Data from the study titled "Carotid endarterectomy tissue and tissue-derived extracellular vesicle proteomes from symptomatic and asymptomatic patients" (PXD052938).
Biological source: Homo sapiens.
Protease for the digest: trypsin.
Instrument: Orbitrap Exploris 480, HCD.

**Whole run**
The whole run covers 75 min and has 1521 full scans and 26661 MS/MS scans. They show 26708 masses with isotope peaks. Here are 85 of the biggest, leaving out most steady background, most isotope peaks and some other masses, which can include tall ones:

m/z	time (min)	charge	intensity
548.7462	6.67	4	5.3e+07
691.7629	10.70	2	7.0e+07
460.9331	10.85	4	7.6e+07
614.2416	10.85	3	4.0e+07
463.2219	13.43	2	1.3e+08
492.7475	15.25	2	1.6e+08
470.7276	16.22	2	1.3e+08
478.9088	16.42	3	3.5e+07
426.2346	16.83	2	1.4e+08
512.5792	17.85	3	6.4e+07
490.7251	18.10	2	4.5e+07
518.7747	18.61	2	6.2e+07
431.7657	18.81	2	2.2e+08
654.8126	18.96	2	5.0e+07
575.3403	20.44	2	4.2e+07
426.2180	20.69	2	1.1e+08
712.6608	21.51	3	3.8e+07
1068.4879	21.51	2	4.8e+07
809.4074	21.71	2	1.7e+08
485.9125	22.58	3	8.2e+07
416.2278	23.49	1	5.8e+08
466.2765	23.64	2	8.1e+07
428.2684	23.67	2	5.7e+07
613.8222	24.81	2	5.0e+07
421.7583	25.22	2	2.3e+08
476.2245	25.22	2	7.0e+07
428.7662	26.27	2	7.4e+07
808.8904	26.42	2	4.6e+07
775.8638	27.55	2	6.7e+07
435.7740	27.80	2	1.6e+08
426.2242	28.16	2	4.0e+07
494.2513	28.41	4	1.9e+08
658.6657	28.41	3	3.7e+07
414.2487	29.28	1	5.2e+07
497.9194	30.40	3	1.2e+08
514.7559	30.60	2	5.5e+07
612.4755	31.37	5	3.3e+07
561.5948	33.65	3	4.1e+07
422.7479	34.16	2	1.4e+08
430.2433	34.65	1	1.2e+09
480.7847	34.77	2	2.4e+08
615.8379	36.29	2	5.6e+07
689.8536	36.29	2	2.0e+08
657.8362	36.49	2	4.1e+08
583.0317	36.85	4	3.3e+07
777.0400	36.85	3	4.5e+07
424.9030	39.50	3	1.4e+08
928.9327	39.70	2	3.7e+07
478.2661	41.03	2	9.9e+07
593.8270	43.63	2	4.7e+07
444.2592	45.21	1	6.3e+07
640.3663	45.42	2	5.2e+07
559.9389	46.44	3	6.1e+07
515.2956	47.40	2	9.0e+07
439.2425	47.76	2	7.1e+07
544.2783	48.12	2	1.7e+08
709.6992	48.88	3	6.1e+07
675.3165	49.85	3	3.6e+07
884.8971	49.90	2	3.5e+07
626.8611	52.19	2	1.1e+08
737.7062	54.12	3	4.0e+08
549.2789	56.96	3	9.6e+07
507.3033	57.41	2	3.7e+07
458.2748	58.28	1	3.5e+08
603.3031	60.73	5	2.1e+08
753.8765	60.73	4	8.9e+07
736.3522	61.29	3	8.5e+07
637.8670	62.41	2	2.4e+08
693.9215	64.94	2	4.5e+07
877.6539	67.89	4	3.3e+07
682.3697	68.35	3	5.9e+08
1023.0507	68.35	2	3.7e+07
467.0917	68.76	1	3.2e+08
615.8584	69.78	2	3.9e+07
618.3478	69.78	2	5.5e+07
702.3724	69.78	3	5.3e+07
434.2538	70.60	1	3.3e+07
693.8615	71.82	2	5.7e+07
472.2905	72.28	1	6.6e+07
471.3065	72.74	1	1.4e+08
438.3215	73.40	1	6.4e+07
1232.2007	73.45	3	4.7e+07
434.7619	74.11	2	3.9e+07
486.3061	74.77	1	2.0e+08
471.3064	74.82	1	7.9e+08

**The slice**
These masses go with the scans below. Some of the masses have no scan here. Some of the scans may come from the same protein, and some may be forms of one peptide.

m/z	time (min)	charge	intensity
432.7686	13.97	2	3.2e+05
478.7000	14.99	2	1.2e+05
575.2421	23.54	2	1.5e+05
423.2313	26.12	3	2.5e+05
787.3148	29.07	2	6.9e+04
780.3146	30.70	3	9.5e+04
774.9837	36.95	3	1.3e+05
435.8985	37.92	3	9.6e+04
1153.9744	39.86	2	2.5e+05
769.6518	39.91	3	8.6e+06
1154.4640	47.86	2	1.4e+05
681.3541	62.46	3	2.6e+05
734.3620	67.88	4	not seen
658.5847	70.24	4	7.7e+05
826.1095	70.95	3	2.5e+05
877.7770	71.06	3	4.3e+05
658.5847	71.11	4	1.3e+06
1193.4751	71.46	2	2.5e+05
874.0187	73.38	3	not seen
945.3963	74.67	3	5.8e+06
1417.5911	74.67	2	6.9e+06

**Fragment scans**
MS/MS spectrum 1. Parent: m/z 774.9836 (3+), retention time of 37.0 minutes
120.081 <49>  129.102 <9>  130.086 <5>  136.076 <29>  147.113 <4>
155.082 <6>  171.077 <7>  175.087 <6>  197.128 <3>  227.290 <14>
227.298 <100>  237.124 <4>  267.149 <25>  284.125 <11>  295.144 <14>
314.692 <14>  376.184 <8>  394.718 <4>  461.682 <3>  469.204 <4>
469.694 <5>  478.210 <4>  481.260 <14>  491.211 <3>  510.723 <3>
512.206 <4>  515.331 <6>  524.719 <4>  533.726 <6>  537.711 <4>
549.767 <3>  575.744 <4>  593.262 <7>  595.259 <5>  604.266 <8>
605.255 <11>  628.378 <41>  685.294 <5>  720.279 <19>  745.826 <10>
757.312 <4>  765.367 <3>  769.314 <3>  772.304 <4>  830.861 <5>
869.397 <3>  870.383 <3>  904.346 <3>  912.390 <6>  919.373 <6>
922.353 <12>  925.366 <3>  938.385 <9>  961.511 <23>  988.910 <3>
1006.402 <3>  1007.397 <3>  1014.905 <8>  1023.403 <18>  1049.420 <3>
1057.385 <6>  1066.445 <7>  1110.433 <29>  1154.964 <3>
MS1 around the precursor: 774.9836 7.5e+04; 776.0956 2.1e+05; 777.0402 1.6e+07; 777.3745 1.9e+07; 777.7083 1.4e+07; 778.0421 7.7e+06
Peaks accounted for: y1 at 147.113, y3 at 376.184, y4 at 491.211, y5 at 605.255, y6 at 720.279, y7 at 922.353, y7²⁺ at 461.682, y8 at 1023.403, y8²⁺ at 512.206, y9 at 1110.433, y17²⁺ at 1014.905, b2 at 295.144, b8 at 938.385, b8²⁺ at 469.694, b9 at 1066.445, b9²⁺ at 533.726, y1-H2O at 129.102, y1-NH3 at 130.086, y7-H2O at 904.346, b9-NH3 at 1049.420, b9-H2O²⁺ at 524.719, a2 at 267.149, precursor-NH3³⁺ at 769.314, F immonium at 120.081
Best hit: FFTSHNGM(ox)QFSTW(ox)DNDNDK (strong, 90%)

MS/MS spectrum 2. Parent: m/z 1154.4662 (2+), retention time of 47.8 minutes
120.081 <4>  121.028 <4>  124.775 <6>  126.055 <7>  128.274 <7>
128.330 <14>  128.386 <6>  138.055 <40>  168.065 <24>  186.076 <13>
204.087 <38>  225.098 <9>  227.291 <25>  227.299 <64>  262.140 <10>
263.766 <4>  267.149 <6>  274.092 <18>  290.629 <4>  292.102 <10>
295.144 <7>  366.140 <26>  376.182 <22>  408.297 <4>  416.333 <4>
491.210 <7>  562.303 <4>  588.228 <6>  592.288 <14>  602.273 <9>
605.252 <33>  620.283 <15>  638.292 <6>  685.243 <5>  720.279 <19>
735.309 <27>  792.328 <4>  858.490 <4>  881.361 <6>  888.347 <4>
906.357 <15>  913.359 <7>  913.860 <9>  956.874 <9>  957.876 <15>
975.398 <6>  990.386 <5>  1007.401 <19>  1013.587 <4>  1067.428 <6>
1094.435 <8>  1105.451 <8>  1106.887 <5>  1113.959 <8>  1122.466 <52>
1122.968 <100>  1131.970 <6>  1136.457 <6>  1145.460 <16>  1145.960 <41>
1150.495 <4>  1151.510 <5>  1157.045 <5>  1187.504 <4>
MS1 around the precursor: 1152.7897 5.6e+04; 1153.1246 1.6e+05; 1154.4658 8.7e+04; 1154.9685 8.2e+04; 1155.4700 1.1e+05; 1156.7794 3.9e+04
Against scan 1, the neutral mass is about 15.01 Da lighter. The peaks in common include that scan's b2, y3, y4, y5 and y6.
Peaks accounted for: y2 at 262.140, y3 at 376.182, y4 at 491.210, y5 at 605.252, y6 at 720.279, y7 at 906.357, y8 at 1007.401, y9 at 1094.435, y15²⁺ at 913.359, y16²⁺ at 956.874, b2 at 295.144, b5 at 620.283, b6 at 735.309, b7 at 792.328, b9 at 1067.428, y5-NH3 at 588.228, y7-H2O at 888.347, y8-NH3 at 990.386, y15-CH4SO²⁺ at 881.361, b5-H2O at 602.273, b10-CH4SO at 1150.495, b16-H2O²⁺ at 957.876, a2 at 267.149, a5 at 592.288, precursor-CH4SO²⁺ at 1122.466, precursor-H2O²⁺ at 1145.460, precursor-NH3²⁺ at 1145.960, F immonium at 120.081, y15²⁺ M+1 at 913.860, precursor-CH4SO²⁺ M+1 at 1122.968
Best hit: FFTSHN(deam)GM(ox)QFSTWDNDNDK (very strong, 99%)

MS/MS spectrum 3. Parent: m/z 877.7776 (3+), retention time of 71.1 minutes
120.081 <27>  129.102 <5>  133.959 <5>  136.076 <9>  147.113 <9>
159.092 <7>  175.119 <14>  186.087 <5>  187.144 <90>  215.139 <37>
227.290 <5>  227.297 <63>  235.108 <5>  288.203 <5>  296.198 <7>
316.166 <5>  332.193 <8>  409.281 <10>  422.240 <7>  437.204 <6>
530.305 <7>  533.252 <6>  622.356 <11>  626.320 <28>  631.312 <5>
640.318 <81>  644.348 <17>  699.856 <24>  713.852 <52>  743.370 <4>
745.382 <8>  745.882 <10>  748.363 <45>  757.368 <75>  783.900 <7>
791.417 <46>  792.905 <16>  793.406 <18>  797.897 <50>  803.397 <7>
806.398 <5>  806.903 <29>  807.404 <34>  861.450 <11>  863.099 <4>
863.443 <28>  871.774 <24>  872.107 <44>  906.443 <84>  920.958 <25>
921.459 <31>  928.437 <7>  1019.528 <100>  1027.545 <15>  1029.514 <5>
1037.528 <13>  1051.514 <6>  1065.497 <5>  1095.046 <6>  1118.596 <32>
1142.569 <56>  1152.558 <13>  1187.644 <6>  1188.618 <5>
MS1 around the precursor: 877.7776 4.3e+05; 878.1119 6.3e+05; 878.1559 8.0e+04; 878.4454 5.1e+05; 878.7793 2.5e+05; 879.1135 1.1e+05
Peaks accounted for: y1 at 175.119, y2 at 288.203, y4 at 530.305, y5 at 644.348, y6 at 791.417, y7 at 906.443, y8 at 1019.528, y9 at 1118.596, y12²⁺ at 745.382, y17²⁺ at 1037.528, y18²⁺ at 1095.046, y19²⁺ at 1152.558, y20³⁺ at 806.398, b2 at 215.139, b9 at 1027.545, b10 at 1142.569, b11²⁺ at 640.318, b12²⁺ at 713.852, b13²⁺ at 757.368, b14²⁺ at 806.903, b15²⁺ at 863.443, b16²⁺ at 920.958, b18²⁺ at 1051.514, b11-H2O²⁺ at 631.312, b13-H2O²⁺ at 748.363, b14-H2O²⁺ at 797.897, a2 at 187.144, precursor-H2O³⁺ at 871.774, precursor-NH3³⁺ at 872.107, int. FS at 235.108, F immonium at 120.081, y12²⁺ M+1 at 745.882, b14²⁺ M+1 at 807.404, b16²⁺ M+1 at 921.459
Best hit: TILDDLRAEDHFSVIDFNQNIR (very strong, 99%)

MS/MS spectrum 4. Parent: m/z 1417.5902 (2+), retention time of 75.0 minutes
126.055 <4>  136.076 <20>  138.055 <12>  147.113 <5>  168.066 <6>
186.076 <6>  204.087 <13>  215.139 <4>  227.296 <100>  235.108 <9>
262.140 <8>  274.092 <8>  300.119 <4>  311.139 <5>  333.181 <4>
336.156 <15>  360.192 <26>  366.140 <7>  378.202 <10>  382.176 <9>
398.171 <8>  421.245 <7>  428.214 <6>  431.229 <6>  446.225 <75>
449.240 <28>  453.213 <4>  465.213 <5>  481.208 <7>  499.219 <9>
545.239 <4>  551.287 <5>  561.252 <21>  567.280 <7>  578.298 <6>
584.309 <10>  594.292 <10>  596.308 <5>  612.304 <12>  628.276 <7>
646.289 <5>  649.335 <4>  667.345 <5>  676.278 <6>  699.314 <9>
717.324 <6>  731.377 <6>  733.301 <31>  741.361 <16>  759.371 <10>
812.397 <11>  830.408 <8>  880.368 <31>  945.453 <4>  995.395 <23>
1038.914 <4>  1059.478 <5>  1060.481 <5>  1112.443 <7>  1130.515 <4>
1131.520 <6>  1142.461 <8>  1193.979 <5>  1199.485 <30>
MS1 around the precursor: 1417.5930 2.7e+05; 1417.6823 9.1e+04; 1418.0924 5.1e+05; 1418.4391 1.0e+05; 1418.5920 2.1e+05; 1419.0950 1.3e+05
Peaks accounted for: y1 at 147.113, y2 at 262.140, y4 at 446.225, y5 at 561.252, y6 at 676.278, y7 at 733.301, y8 at 880.368, y9 at 995.395, y10 at 1142.461, y11 at 1199.485, b2 at 215.139, b3 at 378.202, b4 at 449.240, b5 at 612.304, b6 at 759.371, b7 at 830.408, b10 at 1059.478, b11 at 1130.515, y4-H2O at 428.214, b3-H2O at 360.192, b4-H2O at 431.229, b5-H2O at 594.292, b6-H2O at 741.361, b7-H2O at 812.397, a4 at 421.245, a5 at 584.309, a6 at 731.377, int. YA at 235.108, int. DPS at 300.119, int. YF at 311.139, int. TYA at 336.156, int. AYF at 382.176, int. YAY at 398.171, int. AYFA at 453.213, int. TYAY at 499.219, int. YAYF at 545.239, Y immonium at 136.076, b10 M+1 at 1060.481, b11 M+1 at 1131.520
Best hit: LTYAYFAGGDAGDAFDGFDFGDDPSDK (very strong, 99%)

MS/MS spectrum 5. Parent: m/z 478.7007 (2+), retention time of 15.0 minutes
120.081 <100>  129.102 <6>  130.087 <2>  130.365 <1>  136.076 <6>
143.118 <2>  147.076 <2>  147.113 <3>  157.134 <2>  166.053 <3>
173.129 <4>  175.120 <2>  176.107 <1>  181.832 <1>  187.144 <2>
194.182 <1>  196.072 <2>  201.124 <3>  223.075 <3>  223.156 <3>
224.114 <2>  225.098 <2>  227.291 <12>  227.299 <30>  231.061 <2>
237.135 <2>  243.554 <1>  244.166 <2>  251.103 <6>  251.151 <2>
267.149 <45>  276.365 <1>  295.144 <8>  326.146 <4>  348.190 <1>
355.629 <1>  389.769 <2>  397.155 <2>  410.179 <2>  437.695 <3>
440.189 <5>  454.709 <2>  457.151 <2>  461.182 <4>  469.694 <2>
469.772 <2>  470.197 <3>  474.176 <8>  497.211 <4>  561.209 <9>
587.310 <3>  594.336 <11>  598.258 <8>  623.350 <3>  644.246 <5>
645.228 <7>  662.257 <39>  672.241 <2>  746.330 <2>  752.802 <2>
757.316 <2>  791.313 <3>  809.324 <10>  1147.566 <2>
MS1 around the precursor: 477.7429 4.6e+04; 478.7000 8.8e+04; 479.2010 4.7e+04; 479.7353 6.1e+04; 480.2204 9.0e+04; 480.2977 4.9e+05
Peaks accounted for: y1 at 166.053, y2 at 223.075, y4 at 474.176, y5 at 561.209, y6 at 662.257, y7 at 809.324, b2 at 295.144, y4-CH4SO at 410.179, y4-NH3 at 457.151, y5-CH4SO at 497.211, y6-CH4SO at 598.258, y6-H2O at 644.246, y6-NH3 at 645.228, y7-H2O at 791.313, a2 at 267.149, precursor-H2O²⁺ at 469.694, int. SH at 225.098, int. TSH at 326.146, int. TSHN at 440.189, F immonium at 120.081, precursor-H2O²⁺ M+1 at 470.197
Best hit: FFTSHNGM(ox) (very strong, 99%)

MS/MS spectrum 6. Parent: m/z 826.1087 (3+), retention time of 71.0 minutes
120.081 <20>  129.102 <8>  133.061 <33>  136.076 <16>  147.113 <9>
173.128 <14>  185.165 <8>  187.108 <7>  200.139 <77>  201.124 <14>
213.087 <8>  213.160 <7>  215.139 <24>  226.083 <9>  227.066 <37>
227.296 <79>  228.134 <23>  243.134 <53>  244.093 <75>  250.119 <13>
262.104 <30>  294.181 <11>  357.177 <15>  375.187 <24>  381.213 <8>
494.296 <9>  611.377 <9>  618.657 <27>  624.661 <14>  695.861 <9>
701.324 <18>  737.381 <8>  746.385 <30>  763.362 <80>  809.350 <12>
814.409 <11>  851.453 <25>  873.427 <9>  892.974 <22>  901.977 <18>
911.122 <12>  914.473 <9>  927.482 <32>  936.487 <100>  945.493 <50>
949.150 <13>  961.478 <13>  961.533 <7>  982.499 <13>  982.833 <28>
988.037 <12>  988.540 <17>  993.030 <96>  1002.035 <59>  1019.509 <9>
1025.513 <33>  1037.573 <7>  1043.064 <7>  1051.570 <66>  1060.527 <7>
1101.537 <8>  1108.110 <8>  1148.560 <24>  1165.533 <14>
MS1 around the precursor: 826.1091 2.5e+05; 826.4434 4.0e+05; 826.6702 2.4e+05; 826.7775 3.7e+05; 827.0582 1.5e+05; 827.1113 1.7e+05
Peaks accounted for: y1 at 133.061, y2 at 262.104, y3 at 375.187, b2 at 201.124, b12²⁺ at 695.861, b13²⁺ at 746.385, b15²⁺ at 851.453, b16²⁺ at 901.977, b17²⁺ at 945.493, b18²⁺ at 1002.035, b19²⁺ at 1051.570, b20²⁺ at 1108.110, y2-H2O at 244.093, y3-H2O at 357.177, b13-H2O²⁺ at 737.381, b16-H2O²⁺ at 892.974, b17-H2O²⁺ at 936.487, b18-H2O²⁺ at 993.030, b19-NH3²⁺ at 1043.064, a2 at 173.128, int. IV-CO at 185.165, int. IV at 213.160, int. LT at 215.139, int. IE at 243.134, int. PLTSLV at 611.377
Best hit: SILQM(ox)SLDHHIVTPLTSLVIEN (moderate, 80%); or SILQMSLDHH(ox)IVTPLTSLVIEN (very weak, 10%)
Positional isomers that this scan does not fully resolve.

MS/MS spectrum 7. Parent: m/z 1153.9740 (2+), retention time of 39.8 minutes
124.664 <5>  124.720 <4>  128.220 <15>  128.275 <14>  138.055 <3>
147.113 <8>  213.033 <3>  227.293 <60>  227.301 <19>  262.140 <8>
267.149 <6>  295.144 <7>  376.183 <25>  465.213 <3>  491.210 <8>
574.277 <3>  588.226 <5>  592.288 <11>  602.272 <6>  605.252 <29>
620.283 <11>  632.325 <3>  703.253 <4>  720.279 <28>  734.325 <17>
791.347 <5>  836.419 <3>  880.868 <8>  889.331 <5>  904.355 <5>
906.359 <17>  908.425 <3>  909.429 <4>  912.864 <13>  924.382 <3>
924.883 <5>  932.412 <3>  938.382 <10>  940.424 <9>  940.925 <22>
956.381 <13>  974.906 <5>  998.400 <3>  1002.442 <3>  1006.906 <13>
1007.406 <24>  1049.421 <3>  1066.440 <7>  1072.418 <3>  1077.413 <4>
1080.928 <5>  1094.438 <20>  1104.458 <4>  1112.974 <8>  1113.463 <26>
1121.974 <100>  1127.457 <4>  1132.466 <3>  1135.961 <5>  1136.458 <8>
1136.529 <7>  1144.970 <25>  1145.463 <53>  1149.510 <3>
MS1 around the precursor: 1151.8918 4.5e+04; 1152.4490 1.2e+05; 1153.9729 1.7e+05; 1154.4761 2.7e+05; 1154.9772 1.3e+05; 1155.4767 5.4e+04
Relative to scan 1, the neutral mass is about 16.00 Da lighter. The peaks in common include that scan's b2, b8, b9, y1, y3, y4, y5 and y6. Shifted by that mass, divided by the ion's charge: scan 1's y7 to 906.359, y8 to 1007.406, y9 to 1094.438, y17²⁺ to 1006.906.
Peaks accounted for: y1 at 147.113, y2 at 262.140, y3 at 376.183, y4 at 491.210, y5 at 605.252, y6 at 720.279, y7 at 906.359, y8 at 1007.406, y9 at 1094.438, y15²⁺ at 912.864, y16²⁺ at 956.381, y17²⁺ at 1006.906, b2 at 295.144, b5 at 620.283, b6 at 734.325, b7 at 791.347, b8 at 938.382, b9 at 1066.440, b18²⁺ at 1080.928, y5-NH3 at 588.226, y6-NH3 at 703.253, y7-NH3 at 889.331, y9-NH3 at 1077.413, y15-CH4SO²⁺ at 880.868, y15-NH3²⁺ at 904.355, y16-CH4SO²⁺ at 924.382, y17-CH4SO²⁺ at 974.906, y17-NH3²⁺ at 998.400, b4-H2O at 465.213, b5-H2O at 602.272, b9-CH4SO at 1002.442, b9-NH3 at 1049.421, b10-CH4SO at 1149.510, a2 at 267.149, a5 at 592.288, precursor-CH4SO²⁺ at 1121.974, precursor-H2O²⁺ at 1144.970, precursor-NH3²⁺ at 1145.463, y16-CH4SO²⁺ M+1 at 924.883
Best hit: FFTSHNGM(ox)QFSTWDNDNDK (very strong, 99%)

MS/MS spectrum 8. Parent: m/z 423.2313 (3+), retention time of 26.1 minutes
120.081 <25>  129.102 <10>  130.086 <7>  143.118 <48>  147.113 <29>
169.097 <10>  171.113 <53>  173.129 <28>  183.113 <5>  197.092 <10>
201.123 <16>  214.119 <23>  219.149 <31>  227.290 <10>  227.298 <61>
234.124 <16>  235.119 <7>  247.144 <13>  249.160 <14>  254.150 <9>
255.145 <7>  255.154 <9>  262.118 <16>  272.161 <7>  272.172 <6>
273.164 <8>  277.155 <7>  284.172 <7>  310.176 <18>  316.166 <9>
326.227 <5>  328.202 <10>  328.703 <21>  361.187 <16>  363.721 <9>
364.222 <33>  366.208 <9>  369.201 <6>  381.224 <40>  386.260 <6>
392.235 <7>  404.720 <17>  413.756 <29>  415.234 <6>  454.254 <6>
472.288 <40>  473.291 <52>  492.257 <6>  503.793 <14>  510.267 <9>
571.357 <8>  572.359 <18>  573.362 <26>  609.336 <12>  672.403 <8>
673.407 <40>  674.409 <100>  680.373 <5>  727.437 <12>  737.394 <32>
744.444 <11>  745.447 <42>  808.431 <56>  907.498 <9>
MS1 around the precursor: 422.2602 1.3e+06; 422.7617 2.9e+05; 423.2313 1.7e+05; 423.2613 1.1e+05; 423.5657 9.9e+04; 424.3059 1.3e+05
Peaks accounted for: y1 at 147.113, y2 at 284.172, y3 at 381.224, y4 at 510.267, y5 at 609.336, y6 at 680.373, y7 at 737.394, y7²⁺ at 369.201, y8 at 808.431, y8²⁺ at 404.720, y9 at 907.498, y9²⁺ at 454.254, b2 at 214.119, b3 at 361.187, y1-H2O at 129.102, y1-NH3 at 130.086, y4-H2O at 492.257, b2-NH3 at 197.092, F immonium at 120.081
Best hit: VNFVAGAVEPHK (very strong, 99%)

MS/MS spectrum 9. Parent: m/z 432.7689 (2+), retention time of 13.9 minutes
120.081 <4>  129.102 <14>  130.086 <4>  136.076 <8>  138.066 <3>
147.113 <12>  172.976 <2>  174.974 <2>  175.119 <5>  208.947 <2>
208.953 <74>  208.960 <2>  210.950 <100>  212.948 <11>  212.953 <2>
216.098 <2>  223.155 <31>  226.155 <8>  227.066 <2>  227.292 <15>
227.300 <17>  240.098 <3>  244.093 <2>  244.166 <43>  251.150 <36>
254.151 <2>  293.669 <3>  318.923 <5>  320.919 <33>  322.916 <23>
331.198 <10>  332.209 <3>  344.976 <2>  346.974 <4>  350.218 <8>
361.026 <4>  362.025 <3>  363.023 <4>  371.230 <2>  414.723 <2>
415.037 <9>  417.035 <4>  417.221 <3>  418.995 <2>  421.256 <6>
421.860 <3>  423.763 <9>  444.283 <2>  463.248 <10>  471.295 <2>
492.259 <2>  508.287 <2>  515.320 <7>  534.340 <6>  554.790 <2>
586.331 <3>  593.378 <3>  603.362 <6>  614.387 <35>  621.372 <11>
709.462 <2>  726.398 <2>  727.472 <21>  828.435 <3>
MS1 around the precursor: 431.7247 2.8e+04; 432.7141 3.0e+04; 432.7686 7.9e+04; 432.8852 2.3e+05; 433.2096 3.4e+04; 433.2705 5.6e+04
Peaks accounted for: y1 at 147.113, y2 at 244.166, y3 at 331.198, y4 at 444.283, y5 at 515.320, y6 at 614.387, y7 at 727.472, b2 at 251.150, b3 at 350.218, b4 at 421.256, b5 at 534.340, b6 at 621.372, y1-H2O at 129.102, y1-NH3 at 130.086, y2-H2O at 226.155, y7-H2O at 709.462, b3-H2O at 332.209, b6-H2O at 603.362, a2 at 223.155, a6 at 593.378, precursor-H2O²⁺ at 423.763, int. VALS at 371.230
Best hit: HLVALSPK (very strong, 99%)

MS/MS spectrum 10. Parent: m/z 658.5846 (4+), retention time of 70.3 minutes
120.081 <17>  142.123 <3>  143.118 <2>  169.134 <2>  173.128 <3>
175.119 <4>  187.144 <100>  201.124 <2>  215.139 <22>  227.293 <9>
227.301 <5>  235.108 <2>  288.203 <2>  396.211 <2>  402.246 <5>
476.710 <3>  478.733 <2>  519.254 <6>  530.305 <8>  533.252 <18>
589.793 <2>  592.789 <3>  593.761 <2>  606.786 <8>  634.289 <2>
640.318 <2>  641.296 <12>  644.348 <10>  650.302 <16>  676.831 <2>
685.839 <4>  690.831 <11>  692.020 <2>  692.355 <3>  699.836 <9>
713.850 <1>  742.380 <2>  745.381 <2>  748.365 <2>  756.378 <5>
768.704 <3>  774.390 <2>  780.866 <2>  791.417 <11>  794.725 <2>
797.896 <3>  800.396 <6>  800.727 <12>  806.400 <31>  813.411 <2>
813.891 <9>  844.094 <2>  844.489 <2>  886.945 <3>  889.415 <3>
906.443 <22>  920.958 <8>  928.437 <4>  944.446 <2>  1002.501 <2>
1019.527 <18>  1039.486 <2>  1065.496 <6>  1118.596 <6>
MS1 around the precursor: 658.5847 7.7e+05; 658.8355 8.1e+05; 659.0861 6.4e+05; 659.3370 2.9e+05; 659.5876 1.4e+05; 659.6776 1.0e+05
Same neutral mass as scan 3, at another charge. Shared peaks include that scan's y4, y5, y6, y7, y8, y9, y12²⁺ and y20³⁺.
Peaks accounted for: y1 at 175.119, y2 at 288.203, y3 at 402.246, y4 at 530.305, y5 at 644.348, y6 at 791.417, y6²⁺ at 396.211, y7 at 906.443, y8 at 1019.527, y9 at 1118.596, y12²⁺ at 745.381, y17³⁺ at 692.020, y19³⁺ at 768.704, y20³⁺ at 806.400, y21³⁺ at 844.094, b2 at 215.139, b11²⁺ at 640.318, b12²⁺ at 713.850, b16²⁺ at 920.958, y6-NH3 at 774.390, y7-NH3 at 889.415, y8-NH3 at 1002.501, b13-H2O²⁺ at 748.365, b14-H2O²⁺ at 797.896, a2 at 187.144, int. FS at 235.108, F immonium at 120.081, y17³⁺ M+1 at 692.355
Best hit: TILDDLRAEDHFSVIDFNQNIR (very strong, 99%)

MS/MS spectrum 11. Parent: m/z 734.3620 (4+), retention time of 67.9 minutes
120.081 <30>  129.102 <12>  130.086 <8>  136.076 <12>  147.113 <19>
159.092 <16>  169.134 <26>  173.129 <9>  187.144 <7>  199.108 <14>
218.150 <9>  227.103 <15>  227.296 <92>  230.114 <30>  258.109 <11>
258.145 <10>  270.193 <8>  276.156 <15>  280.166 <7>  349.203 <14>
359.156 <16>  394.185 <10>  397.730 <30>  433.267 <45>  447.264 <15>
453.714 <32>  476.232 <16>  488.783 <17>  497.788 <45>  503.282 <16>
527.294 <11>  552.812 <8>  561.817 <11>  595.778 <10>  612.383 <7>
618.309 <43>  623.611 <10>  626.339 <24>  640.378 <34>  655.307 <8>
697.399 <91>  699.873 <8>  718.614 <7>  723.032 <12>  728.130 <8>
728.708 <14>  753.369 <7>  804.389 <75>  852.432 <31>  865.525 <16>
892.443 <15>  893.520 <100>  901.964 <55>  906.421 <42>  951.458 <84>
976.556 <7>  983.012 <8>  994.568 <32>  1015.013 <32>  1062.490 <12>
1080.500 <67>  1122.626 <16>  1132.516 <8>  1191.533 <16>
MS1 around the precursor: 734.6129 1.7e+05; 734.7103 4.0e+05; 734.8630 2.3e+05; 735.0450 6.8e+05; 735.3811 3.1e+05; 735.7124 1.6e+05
Peaks accounted for: y1 at 147.113, y2 at 218.150, y8 at 906.421, y8²⁺ at 453.714, y10 at 1132.516, b14²⁺ at 852.432, b15²⁺ at 901.964, b17²⁺ at 1015.013, y1-H2O at 129.102, y1-NH3 at 130.086, F immonium at 120.081
Best hit: M(ox)LNGRLDNEFDRLIVPEPDVDFDAK (weak, 60%)
Probable second peptide in the scan: LREQLGPVTQEFWDNLEK/3 at m/z 734.71, with b2 at 270.193, y2 at 276.156, y4 at 503.282, b4 at 527.294, y5 at 618.309, b5 at 640.378, b6 at 697.399, y6 at 804.389, b8 at 893.520, y7 at 951.458, b9 at 994.568, y8 at 1080.500, b10 at 1122.626

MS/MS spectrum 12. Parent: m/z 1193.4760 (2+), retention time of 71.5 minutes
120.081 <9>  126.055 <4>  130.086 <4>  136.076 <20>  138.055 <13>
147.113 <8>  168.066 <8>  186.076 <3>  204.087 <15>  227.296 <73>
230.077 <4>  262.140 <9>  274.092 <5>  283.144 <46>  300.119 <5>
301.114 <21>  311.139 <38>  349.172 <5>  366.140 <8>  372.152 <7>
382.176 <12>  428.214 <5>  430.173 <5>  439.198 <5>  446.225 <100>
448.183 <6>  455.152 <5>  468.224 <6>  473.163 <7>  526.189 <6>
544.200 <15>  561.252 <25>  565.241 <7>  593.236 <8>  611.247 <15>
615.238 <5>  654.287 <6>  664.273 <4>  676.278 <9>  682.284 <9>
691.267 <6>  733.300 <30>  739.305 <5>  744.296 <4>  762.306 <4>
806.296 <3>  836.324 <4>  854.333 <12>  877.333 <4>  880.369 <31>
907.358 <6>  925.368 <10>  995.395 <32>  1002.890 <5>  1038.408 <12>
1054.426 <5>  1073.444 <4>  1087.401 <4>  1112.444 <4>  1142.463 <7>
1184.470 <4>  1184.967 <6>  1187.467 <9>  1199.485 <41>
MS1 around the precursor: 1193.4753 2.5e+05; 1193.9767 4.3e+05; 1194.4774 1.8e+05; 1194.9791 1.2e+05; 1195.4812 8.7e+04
Against scan 4, this peptide measures about 448.23 Da lighter. Recurring here: that scan's y4, y5, y6, y7, y8, y9, y10 and y11. Moved by the same mass: that scan's b6 to 311.139 (b2 here), b7 to 382.176 (b3 here), b10 to 611.247 (b6 here), b11 to 682.284 (b7 here).
Peaks accounted for: y1 at 147.113, y2 at 262.140, y3 at 349.172, y4 at 446.225, y5 at 561.252, y6 at 676.278, y7 at 733.300, y8 at 880.369, y9 at 995.395, y10 at 1142.463, y11 at 1199.485, y20²⁺ at 1002.890, y21²⁺ at 1038.408, b2 at 311.139, b3 at 382.176, b4 at 439.198, b6 at 611.247, b7 at 682.284, b8 at 739.305, b9 at 854.333, b10 at 925.368, b12 at 1187.467, y1-NH3 at 130.086, y4-H2O at 428.214, b6-H2O at 593.236, b7-H2O at 664.273, b9-H2O at 836.324, b10-H2O at 907.358, b11-H2O at 1054.426, a2 at 283.144, a7 at 654.287, precursor-H2O²⁺ at 1184.470, precursor-NH3²⁺ at 1184.967, int. GGD at 230.077, int. DPS at 300.119, int. AGGD at 301.114, F immonium at 120.081, Y immonium at 136.076
Best hit: YFAGGDAGDAFDGFDFGDDPSDK (very strong, 99%)

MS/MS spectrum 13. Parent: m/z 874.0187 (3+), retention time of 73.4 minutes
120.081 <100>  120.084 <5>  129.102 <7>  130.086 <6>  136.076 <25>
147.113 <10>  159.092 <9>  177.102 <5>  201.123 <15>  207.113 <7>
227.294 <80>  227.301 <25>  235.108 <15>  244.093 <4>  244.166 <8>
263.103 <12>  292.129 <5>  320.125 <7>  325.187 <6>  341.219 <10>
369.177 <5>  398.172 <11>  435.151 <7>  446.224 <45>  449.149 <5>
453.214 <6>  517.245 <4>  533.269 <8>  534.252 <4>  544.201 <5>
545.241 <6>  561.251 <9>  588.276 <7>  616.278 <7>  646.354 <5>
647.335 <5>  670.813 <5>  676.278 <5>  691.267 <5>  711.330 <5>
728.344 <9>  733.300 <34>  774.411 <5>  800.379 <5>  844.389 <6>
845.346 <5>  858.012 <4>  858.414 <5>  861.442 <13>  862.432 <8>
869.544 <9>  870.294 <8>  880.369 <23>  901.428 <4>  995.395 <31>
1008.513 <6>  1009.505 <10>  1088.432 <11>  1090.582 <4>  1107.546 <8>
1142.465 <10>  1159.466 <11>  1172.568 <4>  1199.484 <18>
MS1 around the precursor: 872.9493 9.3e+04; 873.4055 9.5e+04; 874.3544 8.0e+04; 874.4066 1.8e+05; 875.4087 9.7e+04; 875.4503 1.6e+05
Compared with scan 4, this peptide measures about 214.13 Da lighter. Recurring here: that scan's y4, y5, y6, y7, y8, y9, y10 and y11. Moved by the same mass: scan 4's b4 to 235.108 (b2 here), b5 to 398.172 (b3 here), b6 to 545.241 (b4 here), b7 to 616.278 (b5 here), b10 to 845.346 (b8 here).
Peaks accounted for: y1 at 147.113, y4 at 446.224, y5 at 561.251, y6 at 676.278, y7 at 733.300, y8 at 880.369, y9 at 995.395, y10 at 1142.465, y11 at 1199.484, b2 at 235.108, b3 at 398.172, b4 at 545.241, b5 at 616.278, b8 at 845.346, b11 at 1088.432, b12 at 1159.466, y1-H2O at 129.102, y1-NH3 at 130.086, a2 at 207.113, a4 at 517.245, int. GDA at 244.093, int. FD at 263.103, int. FDG at 320.125, int. DGFD at 435.151, int. AYFA at 453.214, F immonium at 120.081, Y immonium at 136.076
Best hit: YAYFAGGDAGDAFDGFDFGDDPSDK (very strong, 99%)

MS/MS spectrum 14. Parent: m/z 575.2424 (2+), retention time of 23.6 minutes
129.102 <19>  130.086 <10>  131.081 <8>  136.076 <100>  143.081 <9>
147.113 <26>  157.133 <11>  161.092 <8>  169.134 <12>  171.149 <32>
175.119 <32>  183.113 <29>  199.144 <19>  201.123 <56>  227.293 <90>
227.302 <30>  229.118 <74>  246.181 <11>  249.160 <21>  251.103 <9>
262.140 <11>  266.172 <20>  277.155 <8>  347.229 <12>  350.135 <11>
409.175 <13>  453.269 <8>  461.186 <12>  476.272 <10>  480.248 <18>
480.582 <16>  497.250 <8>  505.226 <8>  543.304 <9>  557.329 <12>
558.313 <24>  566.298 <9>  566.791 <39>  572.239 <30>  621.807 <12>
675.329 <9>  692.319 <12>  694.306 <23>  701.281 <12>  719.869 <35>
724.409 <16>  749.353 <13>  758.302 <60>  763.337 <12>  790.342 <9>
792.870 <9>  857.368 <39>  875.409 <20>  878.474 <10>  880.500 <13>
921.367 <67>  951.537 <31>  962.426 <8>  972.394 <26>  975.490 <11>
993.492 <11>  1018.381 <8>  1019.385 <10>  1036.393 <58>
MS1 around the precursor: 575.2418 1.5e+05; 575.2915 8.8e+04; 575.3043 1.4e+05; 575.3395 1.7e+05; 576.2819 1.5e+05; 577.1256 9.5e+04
Peaks accounted for: y1 at 147.113, y2 at 262.140, y3 at 409.175, y4 at 572.239, y5 at 701.281, y6 at 758.302, y7 at 921.367, y7²⁺ at 461.186, y8 at 1036.393, b2 at 229.118, y1-H2O at 129.102, y1-NH3 at 130.086, y6-CH4SO at 694.306, y7-CH4SO at 857.368, y8-CH4SO at 972.394, y8-H2O at 1018.381, a2 at 201.123, int. YGE at 350.135, Y immonium at 136.076, y8-H2O M+1 at 1019.385
Best hit: IDYGEYM(ox)DK (very strong, 99%)

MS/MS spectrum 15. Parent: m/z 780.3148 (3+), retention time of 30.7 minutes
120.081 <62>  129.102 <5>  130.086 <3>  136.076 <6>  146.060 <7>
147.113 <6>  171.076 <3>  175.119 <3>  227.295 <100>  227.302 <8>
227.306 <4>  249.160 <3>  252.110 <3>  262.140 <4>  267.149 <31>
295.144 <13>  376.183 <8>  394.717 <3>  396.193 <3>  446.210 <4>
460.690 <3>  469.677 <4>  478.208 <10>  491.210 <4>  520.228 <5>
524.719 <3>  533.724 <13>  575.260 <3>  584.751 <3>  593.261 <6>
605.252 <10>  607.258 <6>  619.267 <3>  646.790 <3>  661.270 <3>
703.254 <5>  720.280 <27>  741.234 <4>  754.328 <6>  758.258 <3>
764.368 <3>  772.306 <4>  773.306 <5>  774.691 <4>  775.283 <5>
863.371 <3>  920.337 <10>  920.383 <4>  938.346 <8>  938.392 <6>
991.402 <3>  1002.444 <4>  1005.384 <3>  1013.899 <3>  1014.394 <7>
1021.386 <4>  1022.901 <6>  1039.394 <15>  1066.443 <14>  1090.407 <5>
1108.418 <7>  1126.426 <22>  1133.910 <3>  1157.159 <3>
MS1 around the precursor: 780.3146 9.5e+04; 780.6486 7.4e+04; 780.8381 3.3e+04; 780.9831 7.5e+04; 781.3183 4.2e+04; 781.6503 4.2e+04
Against scan 1, the neutral mass is about 15.99 Da heavier. Recurring here: scan 1's b2, b9, b9²⁺, y1, y3, y4, y5 and y6. Shifted by that mass, divided by the ion's charge: that scan's y7 to 938.346, y7²⁺ to 469.677, y8 to 1039.394, y9 to 1126.426, y17²⁺ to 1022.901.
Peaks accounted for: y1 at 147.113, y2 at 262.140, y3 at 376.183, y4 at 491.210, y5 at 605.252, y6 at 720.280, y7 at 938.346, y7²⁺ at 469.677, y8 at 1039.394, y9 at 1126.426, y17²⁺ at 1022.901, b2 at 295.144, b3 at 396.193, b9 at 1066.443, b9²⁺ at 533.724, b10²⁺ at 607.258, y1-H2O at 129.102, y1-NH3 at 130.086, y6-NH3 at 703.254, y7-H2O at 920.337, y8-H2O at 1021.386, y9-H2O at 1108.418, y17-H2O²⁺ at 1013.899, y17-NH3²⁺ at 1014.394, b8-H2O²⁺ at 460.690, b9-CH4SO at 1002.444, b9-H2O²⁺ at 524.719, a2 at 267.149, int. HN at 252.110, F immonium at 120.081
Best hit: FFTSHNGM(ox)QFSTW(diox)DNDNDK (strong, 85%)

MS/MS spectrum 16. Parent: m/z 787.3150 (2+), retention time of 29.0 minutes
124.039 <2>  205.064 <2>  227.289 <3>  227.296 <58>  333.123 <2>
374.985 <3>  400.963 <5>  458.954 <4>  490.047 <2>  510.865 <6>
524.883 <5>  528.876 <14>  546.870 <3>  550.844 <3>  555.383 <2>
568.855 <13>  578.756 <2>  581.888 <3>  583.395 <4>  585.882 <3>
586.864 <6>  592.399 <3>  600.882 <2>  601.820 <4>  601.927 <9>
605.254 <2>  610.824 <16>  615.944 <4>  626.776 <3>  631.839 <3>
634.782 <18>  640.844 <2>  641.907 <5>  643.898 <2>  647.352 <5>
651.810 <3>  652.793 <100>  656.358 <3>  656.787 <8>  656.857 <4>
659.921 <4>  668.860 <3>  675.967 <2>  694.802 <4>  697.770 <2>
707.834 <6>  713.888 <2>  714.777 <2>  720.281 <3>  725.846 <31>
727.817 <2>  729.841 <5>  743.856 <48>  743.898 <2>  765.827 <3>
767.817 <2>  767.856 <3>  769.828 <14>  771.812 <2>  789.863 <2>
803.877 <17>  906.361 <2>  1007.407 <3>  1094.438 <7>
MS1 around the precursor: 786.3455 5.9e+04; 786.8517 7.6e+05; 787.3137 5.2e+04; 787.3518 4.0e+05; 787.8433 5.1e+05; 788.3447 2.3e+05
Compared with scan 7, the neutral mass is about 733.32 Da lighter. Shared peaks include that scan's y5, y6, y7, y8 and y9. Moved by the same mass: that scan's b8 to 205.064 (b2 here), b9 to 333.123 (b3 here).
Peaks accounted for: y5 at 605.254, y6 at 720.281, y7 at 906.361, y8 at 1007.407, y9 at 1094.438, b2 at 205.064, b3 at 333.123
Best hit: GM(ox)QFSTWDNDNDK (strong, 85%)

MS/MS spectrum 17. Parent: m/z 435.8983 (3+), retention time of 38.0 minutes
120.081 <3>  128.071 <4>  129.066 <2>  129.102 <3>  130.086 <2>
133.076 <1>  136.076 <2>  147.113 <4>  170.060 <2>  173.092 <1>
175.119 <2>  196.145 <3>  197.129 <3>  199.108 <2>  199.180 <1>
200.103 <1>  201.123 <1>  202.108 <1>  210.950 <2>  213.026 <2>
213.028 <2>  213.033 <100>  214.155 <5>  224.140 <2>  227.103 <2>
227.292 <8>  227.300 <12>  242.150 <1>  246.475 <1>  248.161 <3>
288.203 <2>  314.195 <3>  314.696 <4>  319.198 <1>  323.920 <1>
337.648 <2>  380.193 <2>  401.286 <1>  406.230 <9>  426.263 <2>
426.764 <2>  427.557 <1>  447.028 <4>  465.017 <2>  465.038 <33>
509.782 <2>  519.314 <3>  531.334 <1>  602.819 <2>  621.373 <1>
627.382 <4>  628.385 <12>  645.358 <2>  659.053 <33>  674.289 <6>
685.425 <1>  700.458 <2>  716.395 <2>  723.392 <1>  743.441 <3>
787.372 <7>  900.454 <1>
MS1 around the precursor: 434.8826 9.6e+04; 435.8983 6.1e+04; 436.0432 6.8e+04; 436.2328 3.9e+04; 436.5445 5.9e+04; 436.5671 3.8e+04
Peaks accounted for: y1 at 147.113, y2 at 248.161, y3 at 319.198, y4 at 406.230, y5 at 519.314, y9²⁺ at 509.782, y10²⁺ at 602.819, b5 at 674.289, b5²⁺ at 337.648, b6 at 787.372, b7 at 900.454, y1-H2O at 129.102, y1-NH3 at 130.086
Best hit: TWRN(deam)DLISATK (strong, 85%)

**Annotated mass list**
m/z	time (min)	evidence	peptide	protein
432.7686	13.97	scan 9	HLVALSPK	SERPINA6
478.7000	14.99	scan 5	FFTSHNGM(ox)	FGG
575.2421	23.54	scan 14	IDYGEYM(ox)DK	SSBP1
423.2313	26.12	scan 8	VNFVAGAVEPHK	TCIRG1
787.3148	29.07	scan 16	GM(ox)QFSTWDNDNDK	FGG
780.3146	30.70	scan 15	FFTSHNGM(ox)QFSTW(diox)DNDNDK	FGG
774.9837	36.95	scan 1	FFTSHNGM(ox)QFSTW(ox)DNDNDK	FGG
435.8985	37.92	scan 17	TWRN(deam)DLISATK	ITIH2
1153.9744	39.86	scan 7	FFTSHNGM(ox)QFSTWDNDNDK	FGG
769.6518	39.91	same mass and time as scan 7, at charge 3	FFTSHNGM(ox)QFSTWDNDNDK	FGG
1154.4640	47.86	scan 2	FFTSHN(deam)GM(ox)QFSTWDNDNDK	FGG
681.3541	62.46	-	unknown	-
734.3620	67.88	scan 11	M(ox)LNGRLDNEFDRLIVPEPDVDFDAK (uncertain)	EMILIN2, if the peptide is right
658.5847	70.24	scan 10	TILDDLRAEDHFSVIDFNQNIR	ITIH2
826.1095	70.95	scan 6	SILQM(ox)SLDHHIVTPLTSLVIEN (site uncertain)	ITIH2
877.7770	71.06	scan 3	TILDDLRAEDHFSVIDFNQNIR	ITIH2
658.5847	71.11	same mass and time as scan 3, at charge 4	TILDDLRAEDHFSVIDFNQNIR	ITIH2
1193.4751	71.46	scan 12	YFAGGDAGDAFDGFDFGDDPSDK	FGG
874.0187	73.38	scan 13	YAYFAGGDAGDAFDGFDFGDDPSDK	FGG
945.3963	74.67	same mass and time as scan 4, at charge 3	LTYAYFAGGDAGDAFDGFDFGDDPSDK	FGG
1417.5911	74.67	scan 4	LTYAYFAGGDAGDAFDGFDFGDDPSDK	FGG

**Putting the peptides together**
- Scans 1, 2, 4, 5, 7, 12, 13, 15 and 16: 6 peptides of Fibrinogen gamma chain (FGG, P02679). These scans cover residues 302-347 of its 453 residues.
- Scans 3, 6, 10 and 17: 3 peptides of Inter-alpha-trypsin inhibitor heavy chain H2 (ITIH2, P19823). These scans cover residues 335-367 and 611-632 of its 946 residues.